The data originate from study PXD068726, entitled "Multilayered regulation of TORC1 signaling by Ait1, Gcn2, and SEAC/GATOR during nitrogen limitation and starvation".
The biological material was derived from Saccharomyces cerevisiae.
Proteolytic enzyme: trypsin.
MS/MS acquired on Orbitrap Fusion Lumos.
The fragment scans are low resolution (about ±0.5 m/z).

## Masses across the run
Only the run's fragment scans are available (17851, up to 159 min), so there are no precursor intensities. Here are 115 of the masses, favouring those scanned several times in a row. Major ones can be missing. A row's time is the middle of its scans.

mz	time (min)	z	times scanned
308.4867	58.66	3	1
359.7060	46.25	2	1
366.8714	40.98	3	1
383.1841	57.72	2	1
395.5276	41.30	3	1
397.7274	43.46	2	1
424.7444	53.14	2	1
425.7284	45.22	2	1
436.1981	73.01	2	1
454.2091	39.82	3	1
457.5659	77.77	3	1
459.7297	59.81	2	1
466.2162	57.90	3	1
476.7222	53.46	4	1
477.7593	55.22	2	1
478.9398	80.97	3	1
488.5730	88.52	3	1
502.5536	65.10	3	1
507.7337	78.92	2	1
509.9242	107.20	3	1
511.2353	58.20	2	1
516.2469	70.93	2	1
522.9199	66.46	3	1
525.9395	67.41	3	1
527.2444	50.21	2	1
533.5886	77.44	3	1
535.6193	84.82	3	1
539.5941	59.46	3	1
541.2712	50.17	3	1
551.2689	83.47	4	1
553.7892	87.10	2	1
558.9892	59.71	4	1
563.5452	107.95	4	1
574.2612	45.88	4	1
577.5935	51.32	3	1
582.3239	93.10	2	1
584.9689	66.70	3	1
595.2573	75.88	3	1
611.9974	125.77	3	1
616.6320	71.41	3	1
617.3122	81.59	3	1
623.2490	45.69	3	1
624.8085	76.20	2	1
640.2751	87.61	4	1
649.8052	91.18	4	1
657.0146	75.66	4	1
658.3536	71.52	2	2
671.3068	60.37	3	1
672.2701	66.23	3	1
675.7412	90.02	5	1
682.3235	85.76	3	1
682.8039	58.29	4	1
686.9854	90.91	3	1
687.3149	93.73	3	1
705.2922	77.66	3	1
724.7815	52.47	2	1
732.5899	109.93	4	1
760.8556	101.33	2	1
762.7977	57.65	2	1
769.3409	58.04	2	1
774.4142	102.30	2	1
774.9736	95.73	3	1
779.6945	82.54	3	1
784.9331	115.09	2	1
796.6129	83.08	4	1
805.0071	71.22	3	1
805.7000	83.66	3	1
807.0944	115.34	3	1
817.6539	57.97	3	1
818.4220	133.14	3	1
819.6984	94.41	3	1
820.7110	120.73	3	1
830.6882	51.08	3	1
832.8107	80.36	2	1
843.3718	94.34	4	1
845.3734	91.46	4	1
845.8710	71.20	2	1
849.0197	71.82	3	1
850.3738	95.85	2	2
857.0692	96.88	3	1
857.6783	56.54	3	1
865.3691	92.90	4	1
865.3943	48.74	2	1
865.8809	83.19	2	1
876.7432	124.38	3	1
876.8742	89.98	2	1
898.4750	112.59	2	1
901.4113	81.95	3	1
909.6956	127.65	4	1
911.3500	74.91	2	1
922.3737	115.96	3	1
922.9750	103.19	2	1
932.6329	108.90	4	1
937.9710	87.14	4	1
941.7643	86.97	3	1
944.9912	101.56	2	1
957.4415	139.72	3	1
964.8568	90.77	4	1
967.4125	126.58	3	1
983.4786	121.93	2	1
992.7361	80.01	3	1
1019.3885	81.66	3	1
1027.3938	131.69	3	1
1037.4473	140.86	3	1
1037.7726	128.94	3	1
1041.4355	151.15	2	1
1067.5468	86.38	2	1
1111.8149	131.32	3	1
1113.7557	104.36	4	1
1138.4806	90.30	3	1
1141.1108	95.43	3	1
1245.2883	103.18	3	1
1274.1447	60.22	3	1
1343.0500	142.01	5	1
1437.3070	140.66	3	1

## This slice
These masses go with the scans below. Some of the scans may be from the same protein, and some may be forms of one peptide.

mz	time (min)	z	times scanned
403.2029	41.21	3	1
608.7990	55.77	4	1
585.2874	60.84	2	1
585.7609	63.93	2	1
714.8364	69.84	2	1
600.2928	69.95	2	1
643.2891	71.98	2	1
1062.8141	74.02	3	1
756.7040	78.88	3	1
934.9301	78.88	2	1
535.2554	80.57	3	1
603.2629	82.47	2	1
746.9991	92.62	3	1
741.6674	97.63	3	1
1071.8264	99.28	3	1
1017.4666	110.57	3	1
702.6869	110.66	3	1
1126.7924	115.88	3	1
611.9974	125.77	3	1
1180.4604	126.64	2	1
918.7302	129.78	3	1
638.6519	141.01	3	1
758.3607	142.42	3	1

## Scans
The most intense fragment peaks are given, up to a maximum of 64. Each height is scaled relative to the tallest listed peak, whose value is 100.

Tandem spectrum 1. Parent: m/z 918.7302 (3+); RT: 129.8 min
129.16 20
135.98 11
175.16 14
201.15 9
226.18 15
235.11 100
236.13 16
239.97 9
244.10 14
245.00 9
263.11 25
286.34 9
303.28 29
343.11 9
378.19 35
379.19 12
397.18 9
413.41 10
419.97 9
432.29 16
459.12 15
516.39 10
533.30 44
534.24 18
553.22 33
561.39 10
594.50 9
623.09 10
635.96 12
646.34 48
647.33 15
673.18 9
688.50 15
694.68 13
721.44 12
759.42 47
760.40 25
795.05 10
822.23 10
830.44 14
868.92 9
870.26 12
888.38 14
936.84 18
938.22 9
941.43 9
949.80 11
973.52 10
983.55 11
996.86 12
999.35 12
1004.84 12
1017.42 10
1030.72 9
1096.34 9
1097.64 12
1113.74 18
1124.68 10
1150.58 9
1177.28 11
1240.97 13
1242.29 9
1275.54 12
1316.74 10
Suggested sequence: DFDFDKPM(ox)TLNDS(ph)DEELLTEQR (prob. 0.90); or DFDFDKPM(ox)T(ph)LNDSDEELLTEQR (prob. 0.10)
From: 60S ribosome subunit biogenesis protein NOP8 (NOP8, Q08287)
Explained peaks, assuming the first: a2 235.11; y5 646.34; y6 759.42; y4 533.30; b3 378.19; y2 303.28; b2 263.11; y6+i 760.40; y4+i 534.24; y3 432.29; y5+i 647.33; y1 175.16; y7 888.38; b3+i 379.19; y8 1017.42

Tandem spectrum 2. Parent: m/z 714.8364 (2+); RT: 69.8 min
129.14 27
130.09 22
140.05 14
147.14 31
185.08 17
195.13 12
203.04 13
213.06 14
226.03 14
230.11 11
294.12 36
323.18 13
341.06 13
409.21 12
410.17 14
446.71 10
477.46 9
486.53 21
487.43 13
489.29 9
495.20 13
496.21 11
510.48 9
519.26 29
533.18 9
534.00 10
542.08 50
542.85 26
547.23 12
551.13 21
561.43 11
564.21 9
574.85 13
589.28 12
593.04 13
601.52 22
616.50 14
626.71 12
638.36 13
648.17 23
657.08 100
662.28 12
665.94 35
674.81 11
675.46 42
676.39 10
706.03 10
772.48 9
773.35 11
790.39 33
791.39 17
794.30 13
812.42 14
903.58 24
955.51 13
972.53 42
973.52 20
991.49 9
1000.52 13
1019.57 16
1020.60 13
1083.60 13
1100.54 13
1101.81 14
Suggested sequence: ETQS(ph)LDRPQFK (prob. 0.55); or ET(ph)QSLDRPQFK (prob. 0.40)
From: Filament protein FIN1 (FIN1, Q03898)
Explained peaks, assuming the first: y5 675.46; y8-H3PO4 972.53; y2 294.12; parent-H3PO4^2 665.94; y6 790.39; y1 147.14; y4 519.26; y1-H2O 129.14; y7 903.58; y10-H3PO4^2 601.52; y8-H3PO4+i 973.52; y6+i 791.39; b2-H2O 213.06; b7-H3PO4 812.42; b3-H2O 341.06; a2 203.04; y9-H3PO4 1100.54; y6-NH3 773.35; y5+i 676.39; parent-H2O^2 706.03

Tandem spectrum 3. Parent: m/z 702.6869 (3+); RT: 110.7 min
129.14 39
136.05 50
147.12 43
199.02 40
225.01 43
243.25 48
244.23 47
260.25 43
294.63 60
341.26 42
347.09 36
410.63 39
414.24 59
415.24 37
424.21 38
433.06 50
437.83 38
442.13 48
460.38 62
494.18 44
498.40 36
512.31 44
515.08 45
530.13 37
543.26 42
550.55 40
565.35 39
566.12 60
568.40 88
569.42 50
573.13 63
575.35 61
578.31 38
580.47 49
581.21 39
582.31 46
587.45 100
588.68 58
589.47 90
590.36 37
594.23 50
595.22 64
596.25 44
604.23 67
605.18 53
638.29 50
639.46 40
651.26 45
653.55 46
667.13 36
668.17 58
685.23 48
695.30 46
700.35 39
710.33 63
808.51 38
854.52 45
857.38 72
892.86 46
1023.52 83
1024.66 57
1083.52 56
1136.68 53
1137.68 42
Suggested sequence: IQNSDHITNIIFPTS(ph)PTK (prob. 0.60); or IQNSDHITNIIFPTSPT(ph)K (prob. 0.35)
From: Filament protein FIN1 (FIN1, Q03898)
Explained peaks, assuming the first: b9 1023.52; y7 857.38; y6 710.33; y4-H3PO4 414.24; b9+i 1024.66; y9 1083.52; b10 1136.68; b6 695.30; y4 or b9^2 512.31; y1 147.12; b10+i 1137.68; y1-H2O 129.14; b7 808.51

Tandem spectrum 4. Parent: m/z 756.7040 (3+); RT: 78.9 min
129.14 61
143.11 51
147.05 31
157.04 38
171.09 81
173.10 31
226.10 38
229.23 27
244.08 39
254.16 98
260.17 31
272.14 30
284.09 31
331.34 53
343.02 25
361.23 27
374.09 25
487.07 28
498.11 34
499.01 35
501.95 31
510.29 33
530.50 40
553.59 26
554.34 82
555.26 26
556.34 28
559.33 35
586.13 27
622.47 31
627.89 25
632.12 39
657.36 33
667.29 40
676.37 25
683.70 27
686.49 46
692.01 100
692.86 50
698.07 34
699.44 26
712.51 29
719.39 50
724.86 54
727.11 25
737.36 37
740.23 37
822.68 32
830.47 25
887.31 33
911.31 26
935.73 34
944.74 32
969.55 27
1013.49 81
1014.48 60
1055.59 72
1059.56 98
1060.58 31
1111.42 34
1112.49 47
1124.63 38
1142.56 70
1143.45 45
Suggested sequence: VAINEGDSNKT(ph)PENSTTVALK (prob. 0.75); or VAINEGDS(ph)NKTPENSTTVALK (prob. 0.25)
From: Karyogamy protein KAR9 (KAR9, P32526)
Explained peaks, assuming the first: y10 1059.56; b2 171.09; y3 331.34; a2 143.11; y7 719.39; y10^2 530.50; b3 284.09; y1 147.05; y2 260.17; y10+i 1060.58; b11-H3PO4^2 or a6 556.34; b18^2 969.55; b7 699.44; b17-NH3^2 or b17-H2O^2 911.31

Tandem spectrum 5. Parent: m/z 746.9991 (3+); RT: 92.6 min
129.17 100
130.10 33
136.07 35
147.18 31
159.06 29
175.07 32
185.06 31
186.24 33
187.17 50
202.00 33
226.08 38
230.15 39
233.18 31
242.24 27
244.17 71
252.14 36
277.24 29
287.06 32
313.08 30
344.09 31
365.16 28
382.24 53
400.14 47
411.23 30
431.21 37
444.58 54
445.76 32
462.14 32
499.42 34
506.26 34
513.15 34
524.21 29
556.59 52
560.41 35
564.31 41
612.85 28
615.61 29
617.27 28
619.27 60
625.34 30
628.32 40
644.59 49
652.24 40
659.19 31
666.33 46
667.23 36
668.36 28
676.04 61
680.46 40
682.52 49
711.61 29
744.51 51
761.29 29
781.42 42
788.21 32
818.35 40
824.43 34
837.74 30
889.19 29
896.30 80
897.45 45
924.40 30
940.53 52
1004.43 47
Suggested sequence: TKFEIGESGGNDPYM(ox)VSS(ph)PK (prob. 0.98)
From: Regulatory protein MIG1 (MIG1, P27705)
Explained peaks: y2 244.17; b5 619.27; y8 1004.43; b2 230.15; Y immonium 136.07; b4 506.26; y1 147.18; y12-H3PO4^2 625.34; y3 411.23; y10^2 617.27

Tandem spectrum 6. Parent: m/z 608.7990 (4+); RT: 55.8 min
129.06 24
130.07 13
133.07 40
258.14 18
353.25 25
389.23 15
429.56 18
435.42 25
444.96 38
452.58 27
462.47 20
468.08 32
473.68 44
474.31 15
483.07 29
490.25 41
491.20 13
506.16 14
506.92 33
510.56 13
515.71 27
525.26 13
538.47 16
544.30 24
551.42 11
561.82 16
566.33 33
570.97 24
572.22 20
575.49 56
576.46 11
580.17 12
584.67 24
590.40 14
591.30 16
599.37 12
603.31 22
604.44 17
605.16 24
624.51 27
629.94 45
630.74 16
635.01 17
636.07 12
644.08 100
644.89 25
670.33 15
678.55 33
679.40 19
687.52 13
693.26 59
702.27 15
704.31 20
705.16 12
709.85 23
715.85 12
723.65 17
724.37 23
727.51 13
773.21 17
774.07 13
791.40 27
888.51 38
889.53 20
Suggested sequence: RLT(ph)VSNNRPEHC(cam)PSTITNQK (prob. 0.70); or RLTVS(ph)NNRPEHC(cam)PSTITNQK (prob. 0.30)
From: Serine/threonine-protein kinase KIC1 (KIC1, P38692)
Explained peaks, assuming the first: b11-H3PO4^2 644.08; b11^2 693.26; b10-H3PO4^2 575.49; y4 490.25; y8^2 444.96; y8 888.51; y7 791.40; b10^2 624.51; b3-H3PO4 353.25; a1 or y1-H2O 129.06; y5 603.31; y8+i 889.53; b8-H3PO4^2 or b11^3 462.47; y6 704.31; y2-NH3 258.14; y3 389.23; y4+i 491.20

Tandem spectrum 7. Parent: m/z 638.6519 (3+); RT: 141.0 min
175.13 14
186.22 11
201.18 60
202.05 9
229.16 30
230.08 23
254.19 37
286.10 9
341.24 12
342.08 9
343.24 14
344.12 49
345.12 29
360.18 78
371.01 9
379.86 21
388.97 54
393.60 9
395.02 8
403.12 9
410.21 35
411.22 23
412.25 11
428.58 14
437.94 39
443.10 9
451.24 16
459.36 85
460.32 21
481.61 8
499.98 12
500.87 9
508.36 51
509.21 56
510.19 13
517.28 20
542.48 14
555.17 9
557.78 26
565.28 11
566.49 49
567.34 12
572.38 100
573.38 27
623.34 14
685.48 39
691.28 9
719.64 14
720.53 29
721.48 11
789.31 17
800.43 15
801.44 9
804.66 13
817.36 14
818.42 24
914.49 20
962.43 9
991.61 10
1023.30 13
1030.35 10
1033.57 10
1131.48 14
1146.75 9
Suggested sequence: RPSS(ph)VLS(ph)LNDLLVGQR (prob. 0.65); or RPS(ph)SVLS(ph)LNDLLVGQR (prob. 0.30)
From: Regulatory protein MIG1 (MIG1, P27705)
Explained peaks, assuming the first: y5 572.38; y4 459.36; y3 360.18; b9-H3PO4^2 or b5-H3PO4 509.21; b4 508.36; b10-H3PO4^2 566.49; y6 685.48; b2 254.19; b4-H3PO4 410.21; b6 720.53; y5+i 573.38; b9^2 557.78; y4+i 460.32; y8 914.49; b7-H3PO4 789.31; y7 800.43; y3-NH3 or y6^2 343.24; y1 175.13; b10-H3PO4 1131.48; b3 341.24; b6+i 721.48; y7+i 801.44

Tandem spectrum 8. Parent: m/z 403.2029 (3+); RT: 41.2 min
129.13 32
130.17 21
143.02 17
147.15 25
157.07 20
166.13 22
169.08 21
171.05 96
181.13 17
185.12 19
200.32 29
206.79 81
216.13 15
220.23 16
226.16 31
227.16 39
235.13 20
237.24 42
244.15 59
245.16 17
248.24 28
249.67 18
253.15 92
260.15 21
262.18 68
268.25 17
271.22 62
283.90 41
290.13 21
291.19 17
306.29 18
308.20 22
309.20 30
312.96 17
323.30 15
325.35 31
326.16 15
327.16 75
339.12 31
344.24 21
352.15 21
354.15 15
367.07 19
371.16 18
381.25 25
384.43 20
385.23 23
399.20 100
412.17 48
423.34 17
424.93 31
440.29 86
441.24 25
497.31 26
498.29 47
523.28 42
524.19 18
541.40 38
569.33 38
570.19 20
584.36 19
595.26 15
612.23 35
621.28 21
Suggested sequence: SRT(ph)LTAVHDK (prob. 0.60); or SRTLT(ph)AVHDK (prob. 0.20); or S(ph)RTLTAVHDK (prob. 0.15)
From: Small ribosomal subunit protein eS7A (RPS7A, P26786) (or a close relative)
Explained peaks, assuming the first: y3 399.20; b4-H3PO4 440.29; b3-H3PO4 327.16; y2 262.18; b5-H3PO4^2 271.22; b2 244.15; y4 498.29; y5 569.33; y1-H2O 129.13; b8-H3PO4^2 424.93; b2-H2O 226.16; y1 147.15; b4-H3PO4+i 441.24; y3-H2O 381.25; b5-H2O 621.28; a2 216.13

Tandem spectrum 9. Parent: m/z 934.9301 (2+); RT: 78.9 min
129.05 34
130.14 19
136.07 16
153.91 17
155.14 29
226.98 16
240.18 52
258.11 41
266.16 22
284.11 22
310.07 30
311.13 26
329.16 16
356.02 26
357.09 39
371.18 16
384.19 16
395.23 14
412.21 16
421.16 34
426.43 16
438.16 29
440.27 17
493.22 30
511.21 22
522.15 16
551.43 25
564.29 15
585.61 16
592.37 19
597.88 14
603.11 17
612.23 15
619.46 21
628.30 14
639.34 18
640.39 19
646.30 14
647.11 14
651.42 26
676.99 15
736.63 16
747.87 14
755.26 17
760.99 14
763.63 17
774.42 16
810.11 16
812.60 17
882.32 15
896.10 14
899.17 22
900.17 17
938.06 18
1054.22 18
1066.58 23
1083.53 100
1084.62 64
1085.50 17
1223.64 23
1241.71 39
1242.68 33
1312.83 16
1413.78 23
Suggested sequence: SS(ph)TVTAGTPSSSSSIQYK via the M+1 peak (prob. 0.40); or S(ph)STVTAGTPSSSSSIQYK via the M+1 peak (prob. 0.30); or SST(ph)VTAGTPSSSSSIQYK via the M+1 peak (prob. 0.25)
From: Serine/threonine-protein kinase KIC1 (KIC1, P38692)
Explained peaks, assuming the first: y10 1083.53; y10+i 1084.62; b3-H3PO4 258.11; b4-H3PO4 357.09; y12 1241.71; y3-NH3 421.16; y1-H2O 129.05; y12+i 1242.68; y2 310.07; y3 438.16; b3 356.02; y4 551.43; y14 1413.78; y12-H2O 1223.64; y8 899.17; y7 812.60; y13 1312.83; Y immonium 136.07; a2 226.98; b9 882.32

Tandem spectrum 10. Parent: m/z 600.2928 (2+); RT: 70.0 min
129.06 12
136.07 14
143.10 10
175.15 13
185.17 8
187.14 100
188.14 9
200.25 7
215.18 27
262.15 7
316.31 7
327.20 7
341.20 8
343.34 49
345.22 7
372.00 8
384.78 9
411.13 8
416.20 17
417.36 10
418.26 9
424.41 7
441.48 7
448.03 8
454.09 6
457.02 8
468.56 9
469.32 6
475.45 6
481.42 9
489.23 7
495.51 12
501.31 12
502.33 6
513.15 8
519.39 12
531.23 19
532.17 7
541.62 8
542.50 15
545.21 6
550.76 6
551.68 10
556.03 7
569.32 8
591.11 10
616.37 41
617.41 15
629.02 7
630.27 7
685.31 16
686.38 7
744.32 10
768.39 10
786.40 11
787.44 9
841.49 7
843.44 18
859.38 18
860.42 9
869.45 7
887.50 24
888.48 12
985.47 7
Suggested sequence: TITTS(ph)PTGVSR (prob. 0.98)
From: Transcription factor-like protein EUC1 (EUC1, Q04461)
Explained peaks: a2 187.14; y7-H3PO4^2 or y3-H2O 343.34; y6 616.37; b2 215.18; y9-H3PO4 887.50; y7-H3PO4 685.31; y6+i 617.41; y1 175.15; y9-H3PO4+i 888.48; y5 519.39; y8-H3PO4 786.40; parent-H3PO4^2 551.68; parent-H2O^2 591.11; b3 316.31; y9 985.47; y7-H3PO4+i 686.38; y2 262.15

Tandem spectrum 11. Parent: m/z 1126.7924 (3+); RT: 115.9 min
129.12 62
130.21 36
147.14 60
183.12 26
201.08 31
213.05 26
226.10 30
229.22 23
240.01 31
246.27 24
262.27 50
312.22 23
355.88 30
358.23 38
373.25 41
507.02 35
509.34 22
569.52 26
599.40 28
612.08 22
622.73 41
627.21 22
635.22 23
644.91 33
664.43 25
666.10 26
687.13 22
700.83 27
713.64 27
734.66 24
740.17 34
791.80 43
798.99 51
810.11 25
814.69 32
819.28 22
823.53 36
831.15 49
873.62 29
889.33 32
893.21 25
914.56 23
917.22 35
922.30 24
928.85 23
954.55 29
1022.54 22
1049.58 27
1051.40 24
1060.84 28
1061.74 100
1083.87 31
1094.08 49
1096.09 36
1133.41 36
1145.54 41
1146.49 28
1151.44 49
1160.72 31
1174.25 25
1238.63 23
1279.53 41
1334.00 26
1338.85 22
Suggested sequence: TQS(ph)SES(ph)RLYELSAEDLEKEEEEEDEDK via the M+1 peak (prob. 0.15); or TQSS(ph)ES(ph)RLYELSAEDLEKEEEEEDEDK via the M+1 peak (prob. 0.10); or TQS(ph)SESRLY(ph)ELSAEDLEKEEEEEDEDK via the M+1 peak (prob. 0.10); or TQSSESRLY(ph)ELS(ph)AEDLEKEEEEEDEDK via the M+1 peak (prob. 0.10)
From: Signal transduction protein MDG1 (MDG1, P53885), if the peptide is right
Explained peaks, assuming the first: y1-H2O 129.12; y1 147.14; y2 262.27; parent-H3PO4^3 1094.08; y9 1151.44; y10 1279.53; y18^2 1083.87; b8 1049.58; b2-NH3 213.05; y7 893.21; y5 635.22; b15^2 928.85; y8 1022.54; y13^2 819.28

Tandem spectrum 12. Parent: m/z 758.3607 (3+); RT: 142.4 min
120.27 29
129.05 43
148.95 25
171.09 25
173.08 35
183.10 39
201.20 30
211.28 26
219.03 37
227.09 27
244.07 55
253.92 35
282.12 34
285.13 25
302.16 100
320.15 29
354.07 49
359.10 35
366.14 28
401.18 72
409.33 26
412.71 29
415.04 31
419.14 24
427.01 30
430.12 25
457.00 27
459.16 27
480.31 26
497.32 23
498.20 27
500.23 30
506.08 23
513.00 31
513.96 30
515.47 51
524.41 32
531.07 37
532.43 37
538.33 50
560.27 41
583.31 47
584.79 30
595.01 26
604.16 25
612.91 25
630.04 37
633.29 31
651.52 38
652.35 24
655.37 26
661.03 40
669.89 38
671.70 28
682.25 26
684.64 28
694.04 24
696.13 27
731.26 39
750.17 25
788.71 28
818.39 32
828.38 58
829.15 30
Suggested sequence: not identified

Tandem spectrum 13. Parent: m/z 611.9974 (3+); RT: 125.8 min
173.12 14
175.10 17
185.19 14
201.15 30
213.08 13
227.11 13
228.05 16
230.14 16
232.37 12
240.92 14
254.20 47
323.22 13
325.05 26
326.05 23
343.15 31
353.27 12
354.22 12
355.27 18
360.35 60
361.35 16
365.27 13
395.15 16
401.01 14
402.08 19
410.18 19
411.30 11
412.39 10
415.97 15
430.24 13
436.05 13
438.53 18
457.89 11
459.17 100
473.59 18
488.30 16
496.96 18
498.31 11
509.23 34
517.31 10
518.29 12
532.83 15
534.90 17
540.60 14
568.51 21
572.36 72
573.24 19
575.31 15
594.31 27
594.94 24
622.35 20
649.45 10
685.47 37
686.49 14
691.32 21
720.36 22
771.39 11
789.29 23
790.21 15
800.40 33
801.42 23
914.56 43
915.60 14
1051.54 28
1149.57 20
Suggested sequence: RPS(ph)SVLSLNDLLVGQR (prob. 0.50); or RPSS(ph)VLSLNDLLVGQR (prob. 0.50)
From: Regulatory protein MIG1 (MIG1, P27705)
Explained peaks, assuming the first: y4 459.17; y5 572.36; y3 360.35; b2 254.20; y8 914.56; y6 685.47; y7 800.40; y3-NH3 or y6^2 343.15; b10-H3PO4 1051.54; b6 720.36; b6-H3PO4 622.35; b10 1149.57; b4-H3PO4 410.18; y5+i 573.24; b7-H3PO4^2 355.27; y1 175.10; y4^2 230.14; y3+i 361.35; b10^2 575.31; y8+i 915.60; y6+i 686.49; y7^2 401.01; b3-H3PO4 323.22; y8^2 457.89

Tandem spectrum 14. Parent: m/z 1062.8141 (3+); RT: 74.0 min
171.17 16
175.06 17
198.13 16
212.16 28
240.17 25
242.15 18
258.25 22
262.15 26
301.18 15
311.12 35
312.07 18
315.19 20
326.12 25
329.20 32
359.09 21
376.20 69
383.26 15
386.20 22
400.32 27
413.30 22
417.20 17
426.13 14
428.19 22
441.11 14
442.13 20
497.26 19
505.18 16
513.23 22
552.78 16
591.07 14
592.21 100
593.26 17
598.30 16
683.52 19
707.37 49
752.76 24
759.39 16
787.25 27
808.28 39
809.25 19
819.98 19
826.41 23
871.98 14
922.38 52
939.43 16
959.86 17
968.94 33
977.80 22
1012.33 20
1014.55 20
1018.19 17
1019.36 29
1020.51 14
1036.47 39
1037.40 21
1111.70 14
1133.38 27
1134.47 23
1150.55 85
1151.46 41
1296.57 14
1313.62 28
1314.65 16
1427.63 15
Suggested sequence: LGSAVASNSGISSTPNNSNNYNNNTDSENSR via the M+1 peak (prob. 0.98)
From: Serine/threonine-protein kinase KIC1 (KIC1, P38692)
Explained peaks: y5 592.21; y10 1150.55; y3 376.20; y8 922.38; y6 707.37; y10+i 1151.46; y9 1036.47; y7 808.28; b4-H2O 311.12; b4 329.20; y11 1313.62; y10-NH3 1133.38; b9 787.25; y2 262.15; b3-H2O 240.17; b10-H2O 826.41; y10-NH3+i 1134.47; b5 428.19; y17^2 977.80; b3 258.25; y3-NH3 359.09; y9+i 1037.40; y7+i 809.25; y1 175.06; y5+i 593.26; b2 171.17; a9 759.39; y4 505.18; y11+i 1314.65; b11-H2O 939.43; a4 301.18; y12 1427.63; y11-NH3 1296.57; y15^2 871.98

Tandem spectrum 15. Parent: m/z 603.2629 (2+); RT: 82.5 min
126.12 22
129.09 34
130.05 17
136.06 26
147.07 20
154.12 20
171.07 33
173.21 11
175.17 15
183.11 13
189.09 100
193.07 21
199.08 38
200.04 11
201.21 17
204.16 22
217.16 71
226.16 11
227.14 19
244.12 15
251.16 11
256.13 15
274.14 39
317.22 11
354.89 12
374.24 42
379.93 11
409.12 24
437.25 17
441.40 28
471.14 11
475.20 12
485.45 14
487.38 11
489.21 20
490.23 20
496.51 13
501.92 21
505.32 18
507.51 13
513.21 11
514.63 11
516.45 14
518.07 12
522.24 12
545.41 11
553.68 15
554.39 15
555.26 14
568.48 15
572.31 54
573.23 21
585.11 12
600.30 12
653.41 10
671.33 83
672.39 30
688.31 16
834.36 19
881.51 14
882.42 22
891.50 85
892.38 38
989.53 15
Suggested sequence: SEGYVT(ph)DGLGK (prob. 0.99)
From: Signal transduction protein MDG1 (MDG1, P53885)
Explained peaks: a2 189.09; y9-H3PO4 891.50; y7-H3PO4 671.33; b2 217.16; y6-H3PO4 572.31; y4 374.24; b3 274.14; b2-H2O 199.08; y9-H3PO4+i 892.38; y1-H2O 129.09; y7-H3PO4+i 672.39; Y immonium 136.06; a4 409.12; y2 204.16; y6-H3PO4+i 573.23; y5 489.21; y1 147.07; y8-H3PO4 834.36; b4 437.25; parent-H3PO4^2 554.39; b3-H2O 256.13; y9 989.53; y3 317.22

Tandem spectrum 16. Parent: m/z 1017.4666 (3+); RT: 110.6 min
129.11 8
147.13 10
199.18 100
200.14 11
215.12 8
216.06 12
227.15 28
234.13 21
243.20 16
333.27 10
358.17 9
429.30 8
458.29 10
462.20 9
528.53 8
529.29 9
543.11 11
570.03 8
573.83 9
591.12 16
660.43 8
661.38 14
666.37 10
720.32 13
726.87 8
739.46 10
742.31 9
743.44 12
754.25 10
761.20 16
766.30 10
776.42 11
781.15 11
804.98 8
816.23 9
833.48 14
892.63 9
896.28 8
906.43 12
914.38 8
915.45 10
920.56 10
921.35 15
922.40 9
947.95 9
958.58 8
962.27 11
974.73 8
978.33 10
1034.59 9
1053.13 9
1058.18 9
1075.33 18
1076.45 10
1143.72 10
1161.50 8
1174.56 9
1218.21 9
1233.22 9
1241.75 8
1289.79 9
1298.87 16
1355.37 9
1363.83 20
Suggested sequence: LIEDS(ph)DNDIDHAKDVDVNQLEEEVSK via the M+1 peak (prob. 0.98)
From: 60S ribosome subunit biogenesis protein NOP8 (NOP8, Q08287)
Explained peaks: a2 199.18; b2 227.15; y2 234.13; y7 833.48; y6 720.32; y13-H2O^2 743.44; y1 147.13; y3 333.27; y16^2 920.56; y10 1174.56; y4 462.20; y18^2 1034.59; y1-H2O 129.11; y21^3 804.98

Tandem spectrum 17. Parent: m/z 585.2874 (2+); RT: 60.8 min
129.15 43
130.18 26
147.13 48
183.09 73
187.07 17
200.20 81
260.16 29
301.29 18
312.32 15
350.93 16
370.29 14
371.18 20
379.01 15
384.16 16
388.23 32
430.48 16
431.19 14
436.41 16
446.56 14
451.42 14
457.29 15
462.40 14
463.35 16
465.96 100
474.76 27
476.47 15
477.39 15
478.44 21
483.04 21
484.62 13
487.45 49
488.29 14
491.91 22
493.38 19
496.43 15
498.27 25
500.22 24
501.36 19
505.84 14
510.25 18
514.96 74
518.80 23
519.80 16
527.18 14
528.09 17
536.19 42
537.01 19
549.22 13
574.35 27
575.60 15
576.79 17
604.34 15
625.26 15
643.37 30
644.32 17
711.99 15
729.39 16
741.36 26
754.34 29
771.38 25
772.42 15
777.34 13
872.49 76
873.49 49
Suggested sequence: AQTQS(ph)SVQLK (prob. 0.65); or AQT(ph)QSSVQLK (prob. 0.30)
From: Regulatory protein MIG1 (MIG1, P27705)
Explained peaks, assuming the first: b2 200.20; y8-H3PO4 872.49; b2-NH3 183.09; y8-H3PO4+i 873.49; y4 487.45; y1 147.13; y1-H2O 129.15; parent-H3PO4^2 536.19; y3 388.23; y6-H3PO4 643.37; y2 260.16; y5 574.35; y6 741.36; b5-H3PO4 498.27; y7-H3PO4 771.38; y6^2 or y3-NH3 371.18; b3 301.29; y7-H3PO4+i 772.42; y4+i 488.29; y3-H2O 370.29

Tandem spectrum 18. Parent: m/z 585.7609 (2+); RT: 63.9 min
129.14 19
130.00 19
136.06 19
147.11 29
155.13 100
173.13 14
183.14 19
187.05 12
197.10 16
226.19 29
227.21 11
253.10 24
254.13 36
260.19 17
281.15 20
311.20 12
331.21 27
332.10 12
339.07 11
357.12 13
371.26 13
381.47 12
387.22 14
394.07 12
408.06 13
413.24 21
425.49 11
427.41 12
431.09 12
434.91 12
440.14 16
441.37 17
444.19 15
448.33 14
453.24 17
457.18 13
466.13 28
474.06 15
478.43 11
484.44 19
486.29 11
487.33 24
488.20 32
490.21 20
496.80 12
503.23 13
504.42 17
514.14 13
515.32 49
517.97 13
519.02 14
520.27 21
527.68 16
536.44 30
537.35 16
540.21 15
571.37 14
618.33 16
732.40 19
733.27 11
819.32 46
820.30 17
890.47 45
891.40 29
Suggested sequence: S(ph)IASNDNEIK (prob. 0.99)
From: Serine/threonine-protein kinase KIC1 (KIC1, P38692)
Explained peaks: y7 819.32; y8 890.47; b3-H3PO4 254.13; parent-H3PO4^2 536.44; y8+i 891.40; y1 147.11; a2 253.10; b2 281.15; b2-H3PO4 183.14; y6 732.40; y1-H2O 129.14; y2 260.19; y7+i 820.30; y5 618.33; y3-H2O 371.26; y4 503.23; y4-NH3 486.29; y6+i 733.27

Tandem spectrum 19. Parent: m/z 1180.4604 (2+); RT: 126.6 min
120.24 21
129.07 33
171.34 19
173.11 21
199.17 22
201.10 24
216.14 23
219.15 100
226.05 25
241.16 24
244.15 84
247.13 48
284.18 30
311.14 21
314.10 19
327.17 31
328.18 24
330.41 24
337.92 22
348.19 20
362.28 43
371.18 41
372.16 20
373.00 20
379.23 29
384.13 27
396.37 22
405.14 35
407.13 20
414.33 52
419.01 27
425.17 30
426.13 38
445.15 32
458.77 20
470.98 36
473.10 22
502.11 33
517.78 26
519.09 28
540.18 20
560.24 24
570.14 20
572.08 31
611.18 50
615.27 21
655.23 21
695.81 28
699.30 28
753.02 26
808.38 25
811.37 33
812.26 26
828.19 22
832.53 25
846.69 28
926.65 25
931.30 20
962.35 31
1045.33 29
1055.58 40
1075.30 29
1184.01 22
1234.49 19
Suggested sequence: FVDDGTMDT(ph)DQEDSLVST(ph)PK (prob. 0.60); or FVDDGT(ph)MDTDQEDSLVST(ph)PK (prob. 0.35)
From: DNA replication licensing factor MCM7 (MCM7, P38132)
Explained peaks, assuming the first: a2 219.15; y2 244.15; y4-H3PO4 414.33; y5 611.18; b2 247.13; b3 362.28; y9 1055.58; y7 811.37; y1-H2O 129.07; y3-H3PO4 327.17; y3 425.17; y2-H2O 226.05; y3-H2O 407.13

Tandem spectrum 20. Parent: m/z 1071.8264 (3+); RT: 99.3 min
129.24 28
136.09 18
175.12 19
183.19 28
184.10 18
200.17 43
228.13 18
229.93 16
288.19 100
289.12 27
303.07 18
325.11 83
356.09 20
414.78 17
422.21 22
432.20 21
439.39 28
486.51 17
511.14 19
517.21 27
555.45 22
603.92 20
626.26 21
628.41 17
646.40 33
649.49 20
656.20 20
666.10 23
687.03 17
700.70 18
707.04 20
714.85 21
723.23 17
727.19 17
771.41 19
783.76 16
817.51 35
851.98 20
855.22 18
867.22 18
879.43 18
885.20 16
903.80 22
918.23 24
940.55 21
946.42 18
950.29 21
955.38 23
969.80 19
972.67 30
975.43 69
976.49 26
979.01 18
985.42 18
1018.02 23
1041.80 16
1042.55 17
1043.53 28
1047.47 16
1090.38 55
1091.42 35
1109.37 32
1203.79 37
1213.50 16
Suggested sequence: NLPLNNPDSVSNADDSNNQLDGTGNENDIR via the M+1 peak (prob. 0.90)
From: Transcription factor-like protein EUC1 (EUC1, Q04461)
Explained peaks: y2 288.19; b3 325.11; y9 975.43; y10 1090.38; a2 200.17; y11 1203.79; y7 817.51; y10+i 1091.42; y5 646.40; y4 517.21; y9+i 976.49; y8 918.23; y1 175.12; b2 228.13; b15^2 783.76; b10-NH3 1047.47

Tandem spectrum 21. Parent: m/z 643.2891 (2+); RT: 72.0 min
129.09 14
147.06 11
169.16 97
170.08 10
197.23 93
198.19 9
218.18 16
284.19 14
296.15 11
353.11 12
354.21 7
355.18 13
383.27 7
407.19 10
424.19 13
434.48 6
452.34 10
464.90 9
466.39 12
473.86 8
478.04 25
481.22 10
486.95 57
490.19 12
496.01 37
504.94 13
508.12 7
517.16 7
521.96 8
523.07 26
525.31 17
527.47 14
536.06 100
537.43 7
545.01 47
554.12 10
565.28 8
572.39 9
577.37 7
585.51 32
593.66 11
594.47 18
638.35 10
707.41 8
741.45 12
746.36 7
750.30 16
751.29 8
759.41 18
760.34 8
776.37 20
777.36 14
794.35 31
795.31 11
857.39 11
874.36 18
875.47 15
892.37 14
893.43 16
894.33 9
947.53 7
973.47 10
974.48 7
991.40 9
Suggested sequence: VPVSS(ph)ITS(ph)HAK (prob. 0.65); or VPVS(ph)SITS(ph)HAK (prob. 0.20); or VPVSS(ph)IT(ph)SHAK (prob. 0.05)
From: Signal transduction protein MDG1 (MDG1, P53885)
Explained peaks, assuming the first: a2 169.16; b2 197.23; y10-H3PO4^2 or y9^2 545.01; y8^2 496.01; parent-H3PO4^2 594.47; y5-H3PO4 525.31; y2 218.18; y8-H3PO4 892.37; y1-H2O 129.09; y4-H3PO4 424.19; y3 355.18; y1 147.06; b3 296.15; y6-H3PO4 638.35; b5-H3PO4 or y7^2 452.34; y9-H3PO4 991.40; b6-H3PO4 565.28; b4 383.27; b7-H2O 746.36

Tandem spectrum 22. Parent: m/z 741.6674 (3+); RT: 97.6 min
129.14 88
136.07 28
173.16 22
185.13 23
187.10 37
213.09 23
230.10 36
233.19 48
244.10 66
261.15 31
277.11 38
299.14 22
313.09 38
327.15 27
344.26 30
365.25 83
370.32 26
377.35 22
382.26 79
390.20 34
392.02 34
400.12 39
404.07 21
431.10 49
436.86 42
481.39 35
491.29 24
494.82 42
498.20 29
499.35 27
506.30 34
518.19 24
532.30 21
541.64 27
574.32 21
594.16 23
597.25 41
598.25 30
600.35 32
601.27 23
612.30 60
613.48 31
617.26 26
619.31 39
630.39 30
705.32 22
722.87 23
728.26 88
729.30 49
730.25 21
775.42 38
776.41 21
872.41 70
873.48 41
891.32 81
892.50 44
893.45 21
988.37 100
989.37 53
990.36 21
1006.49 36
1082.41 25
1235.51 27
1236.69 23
Compared with scan 5, this peptide measures about 16.00 Da lighter. Recurring here: that scan's b2, b4, b5 and y2. Moved by the same mass: that scan's y8 to 988.37.
Suggested sequence: TKFEIGESGGNDPYMVSS(ph)PK (prob. 0.98)
From: Regulatory protein MIG1 (MIG1, P27705)
Explained peaks: y8 988.37; y6 728.26; y1-H2O 129.14; y7 891.32; y2 244.10; y8+i 989.37; y6+i 729.30; y8^2 or b10-H2O^2 494.82; y5 597.25; y4-H3PO4 400.12; b5 619.31; y3-H3PO4 313.09; b10 1006.49; b2 230.10; b4 506.30; y6-H3PO4 630.39; y4 498.20; Y immonium 136.07; b12 1235.51; y12-H3PO4^2 617.26; b12+i 1236.69; b2-NH3 213.09; y5^2 299.14

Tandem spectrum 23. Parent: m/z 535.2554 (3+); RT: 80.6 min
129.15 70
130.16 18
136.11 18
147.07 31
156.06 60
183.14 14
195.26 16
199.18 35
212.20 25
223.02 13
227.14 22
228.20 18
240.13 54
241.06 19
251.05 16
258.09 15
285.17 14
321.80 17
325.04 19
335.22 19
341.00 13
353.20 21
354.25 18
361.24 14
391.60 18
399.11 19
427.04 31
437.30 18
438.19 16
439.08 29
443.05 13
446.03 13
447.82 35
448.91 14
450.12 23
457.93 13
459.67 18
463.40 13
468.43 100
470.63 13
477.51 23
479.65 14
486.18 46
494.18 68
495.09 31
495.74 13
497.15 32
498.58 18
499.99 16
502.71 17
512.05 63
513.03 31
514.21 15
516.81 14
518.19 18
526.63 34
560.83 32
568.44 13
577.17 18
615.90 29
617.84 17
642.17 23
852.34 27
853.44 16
Suggested sequence: EQLIST(ph)PIKDNEH (prob. 0.85); or EQLIS(ph)TPIKDNEH (prob. 0.15)
From: Serine/threonine-protein kinase KIC1 (KIC1, P38692)
Explained peaks, assuming the first: y8-H3PO4^2 468.43; y1 156.06; b2-H2O 240.13; y9^2 560.83; b9-H3PO4^2 or y4-NH3 497.15; y7^2 427.04; y7 852.34; y5 642.17; b3-H2O 353.20; y3 399.11; parent-H3PO4^3 502.71; y7+i 853.44; b2 258.09; y2 285.17; y10-H3PO4^2 568.44

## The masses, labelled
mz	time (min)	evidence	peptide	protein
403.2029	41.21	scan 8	SRT(ph)LTAVHDK (site uncertain)	RPS7A (or a close relative)
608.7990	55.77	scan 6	RLT(ph)VSNNRPEHC(cam)PSTITNQK (site uncertain)	KIC1
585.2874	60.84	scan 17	AQTQS(ph)SVQLK (site uncertain)	MIG1
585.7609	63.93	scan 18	S(ph)IASNDNEIK	KIC1
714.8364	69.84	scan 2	ETQS(ph)LDRPQFK (site uncertain)	FIN1
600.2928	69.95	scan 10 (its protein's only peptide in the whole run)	TITTS(ph)PTGVSR	EUC1 (rests on one peptide)
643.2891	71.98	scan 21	VPVSS(ph)ITS(ph)HAK (site uncertain)	MDG1
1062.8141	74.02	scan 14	LGSAVASNSGISSTPNNSNNYNNNTDSENSR via the M+1 peak	KIC1
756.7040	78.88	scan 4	VAINEGDSNKT(ph)PENSTTVALK (site uncertain)	KAR9
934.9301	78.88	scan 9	SS(ph)TVTAGTPSSSSSIQYK via the M+1 peak (site uncertain)	KIC1
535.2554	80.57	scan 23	EQLIST(ph)PIKDNEH (site uncertain)	KIC1
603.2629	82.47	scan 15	SEGYVT(ph)DGLGK	MDG1
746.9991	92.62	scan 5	TKFEIGESGGNDPYM(ox)VSS(ph)PK	MIG1
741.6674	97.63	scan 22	TKFEIGESGGNDPYMVSS(ph)PK	MIG1
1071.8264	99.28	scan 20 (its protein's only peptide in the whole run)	NLPLNNPDSVSNADDSNNQLDGTGNENDIR via the M+1 peak	EUC1 (rests on one peptide)
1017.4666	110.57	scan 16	LIEDS(ph)DNDIDHAKDVDVNQLEEEVSK via the M+1 peak	NOP8
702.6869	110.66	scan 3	IQNSDHITNIIFPTS(ph)PTK (site uncertain)	FIN1
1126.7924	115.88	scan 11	TQS(ph)SES(ph)RLYELSAEDLEKEEEEEDEDK via the M+1 peak (only a guess)	MDG1, if the peptide is right
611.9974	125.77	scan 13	RPS(ph)SVLSLNDLLVGQR (site uncertain)	MIG1
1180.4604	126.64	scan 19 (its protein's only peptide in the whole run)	FVDDGTMDT(ph)DQEDSLVST(ph)PK (site uncertain)	MCM7 (rests on one peptide)
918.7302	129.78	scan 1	DFDFDKPM(ox)TLNDS(ph)DEELLTEQR (site uncertain)	NOP8
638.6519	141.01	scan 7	RPSS(ph)VLS(ph)LNDLLVGQR (site uncertain)	MIG1
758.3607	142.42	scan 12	unassigned	-

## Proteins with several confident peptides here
- Scans 1 and 16: 2 peptides of 60S ribosome subunit biogenesis protein NOP8 (NOP8, Q08287). These scans cover residues 256-277 and 366-391 of its 484 residues.
- Scans 2 and 3: 2 peptides of Filament protein FIN1 (FIN1, Q03898). These scans cover residues 85-95 and 103-120 of its 291 residues.
- Scans 5, 7, 13, 17 and 22: 3 peptides of Regulatory protein MIG1 (MIG1, P27705). These scans cover residues 162-181 and 298-323 of its 504 residues.
- Scans 6, 9, 14, 18 and 23: 5 peptides of Serine/threonine-protein kinase KIC1 (KIC1, P38692). These scans cover residues 337-346, 618-635, 643-693 and 1068-1080 of its 1080 residues.
- Scans 10 and 20: 2 peptides of Transcription factor-like protein EUC1 (EUC1, Q04461). These scans cover residues 38-48 and 257-286 of its 462 residues.
- Scans 15 and 21: 2 peptides of Signal transduction protein MDG1 (MDG1, P53885). These scans cover residues 211-221 and 284-294 of its 366 residues. Scan 11 may belong here too.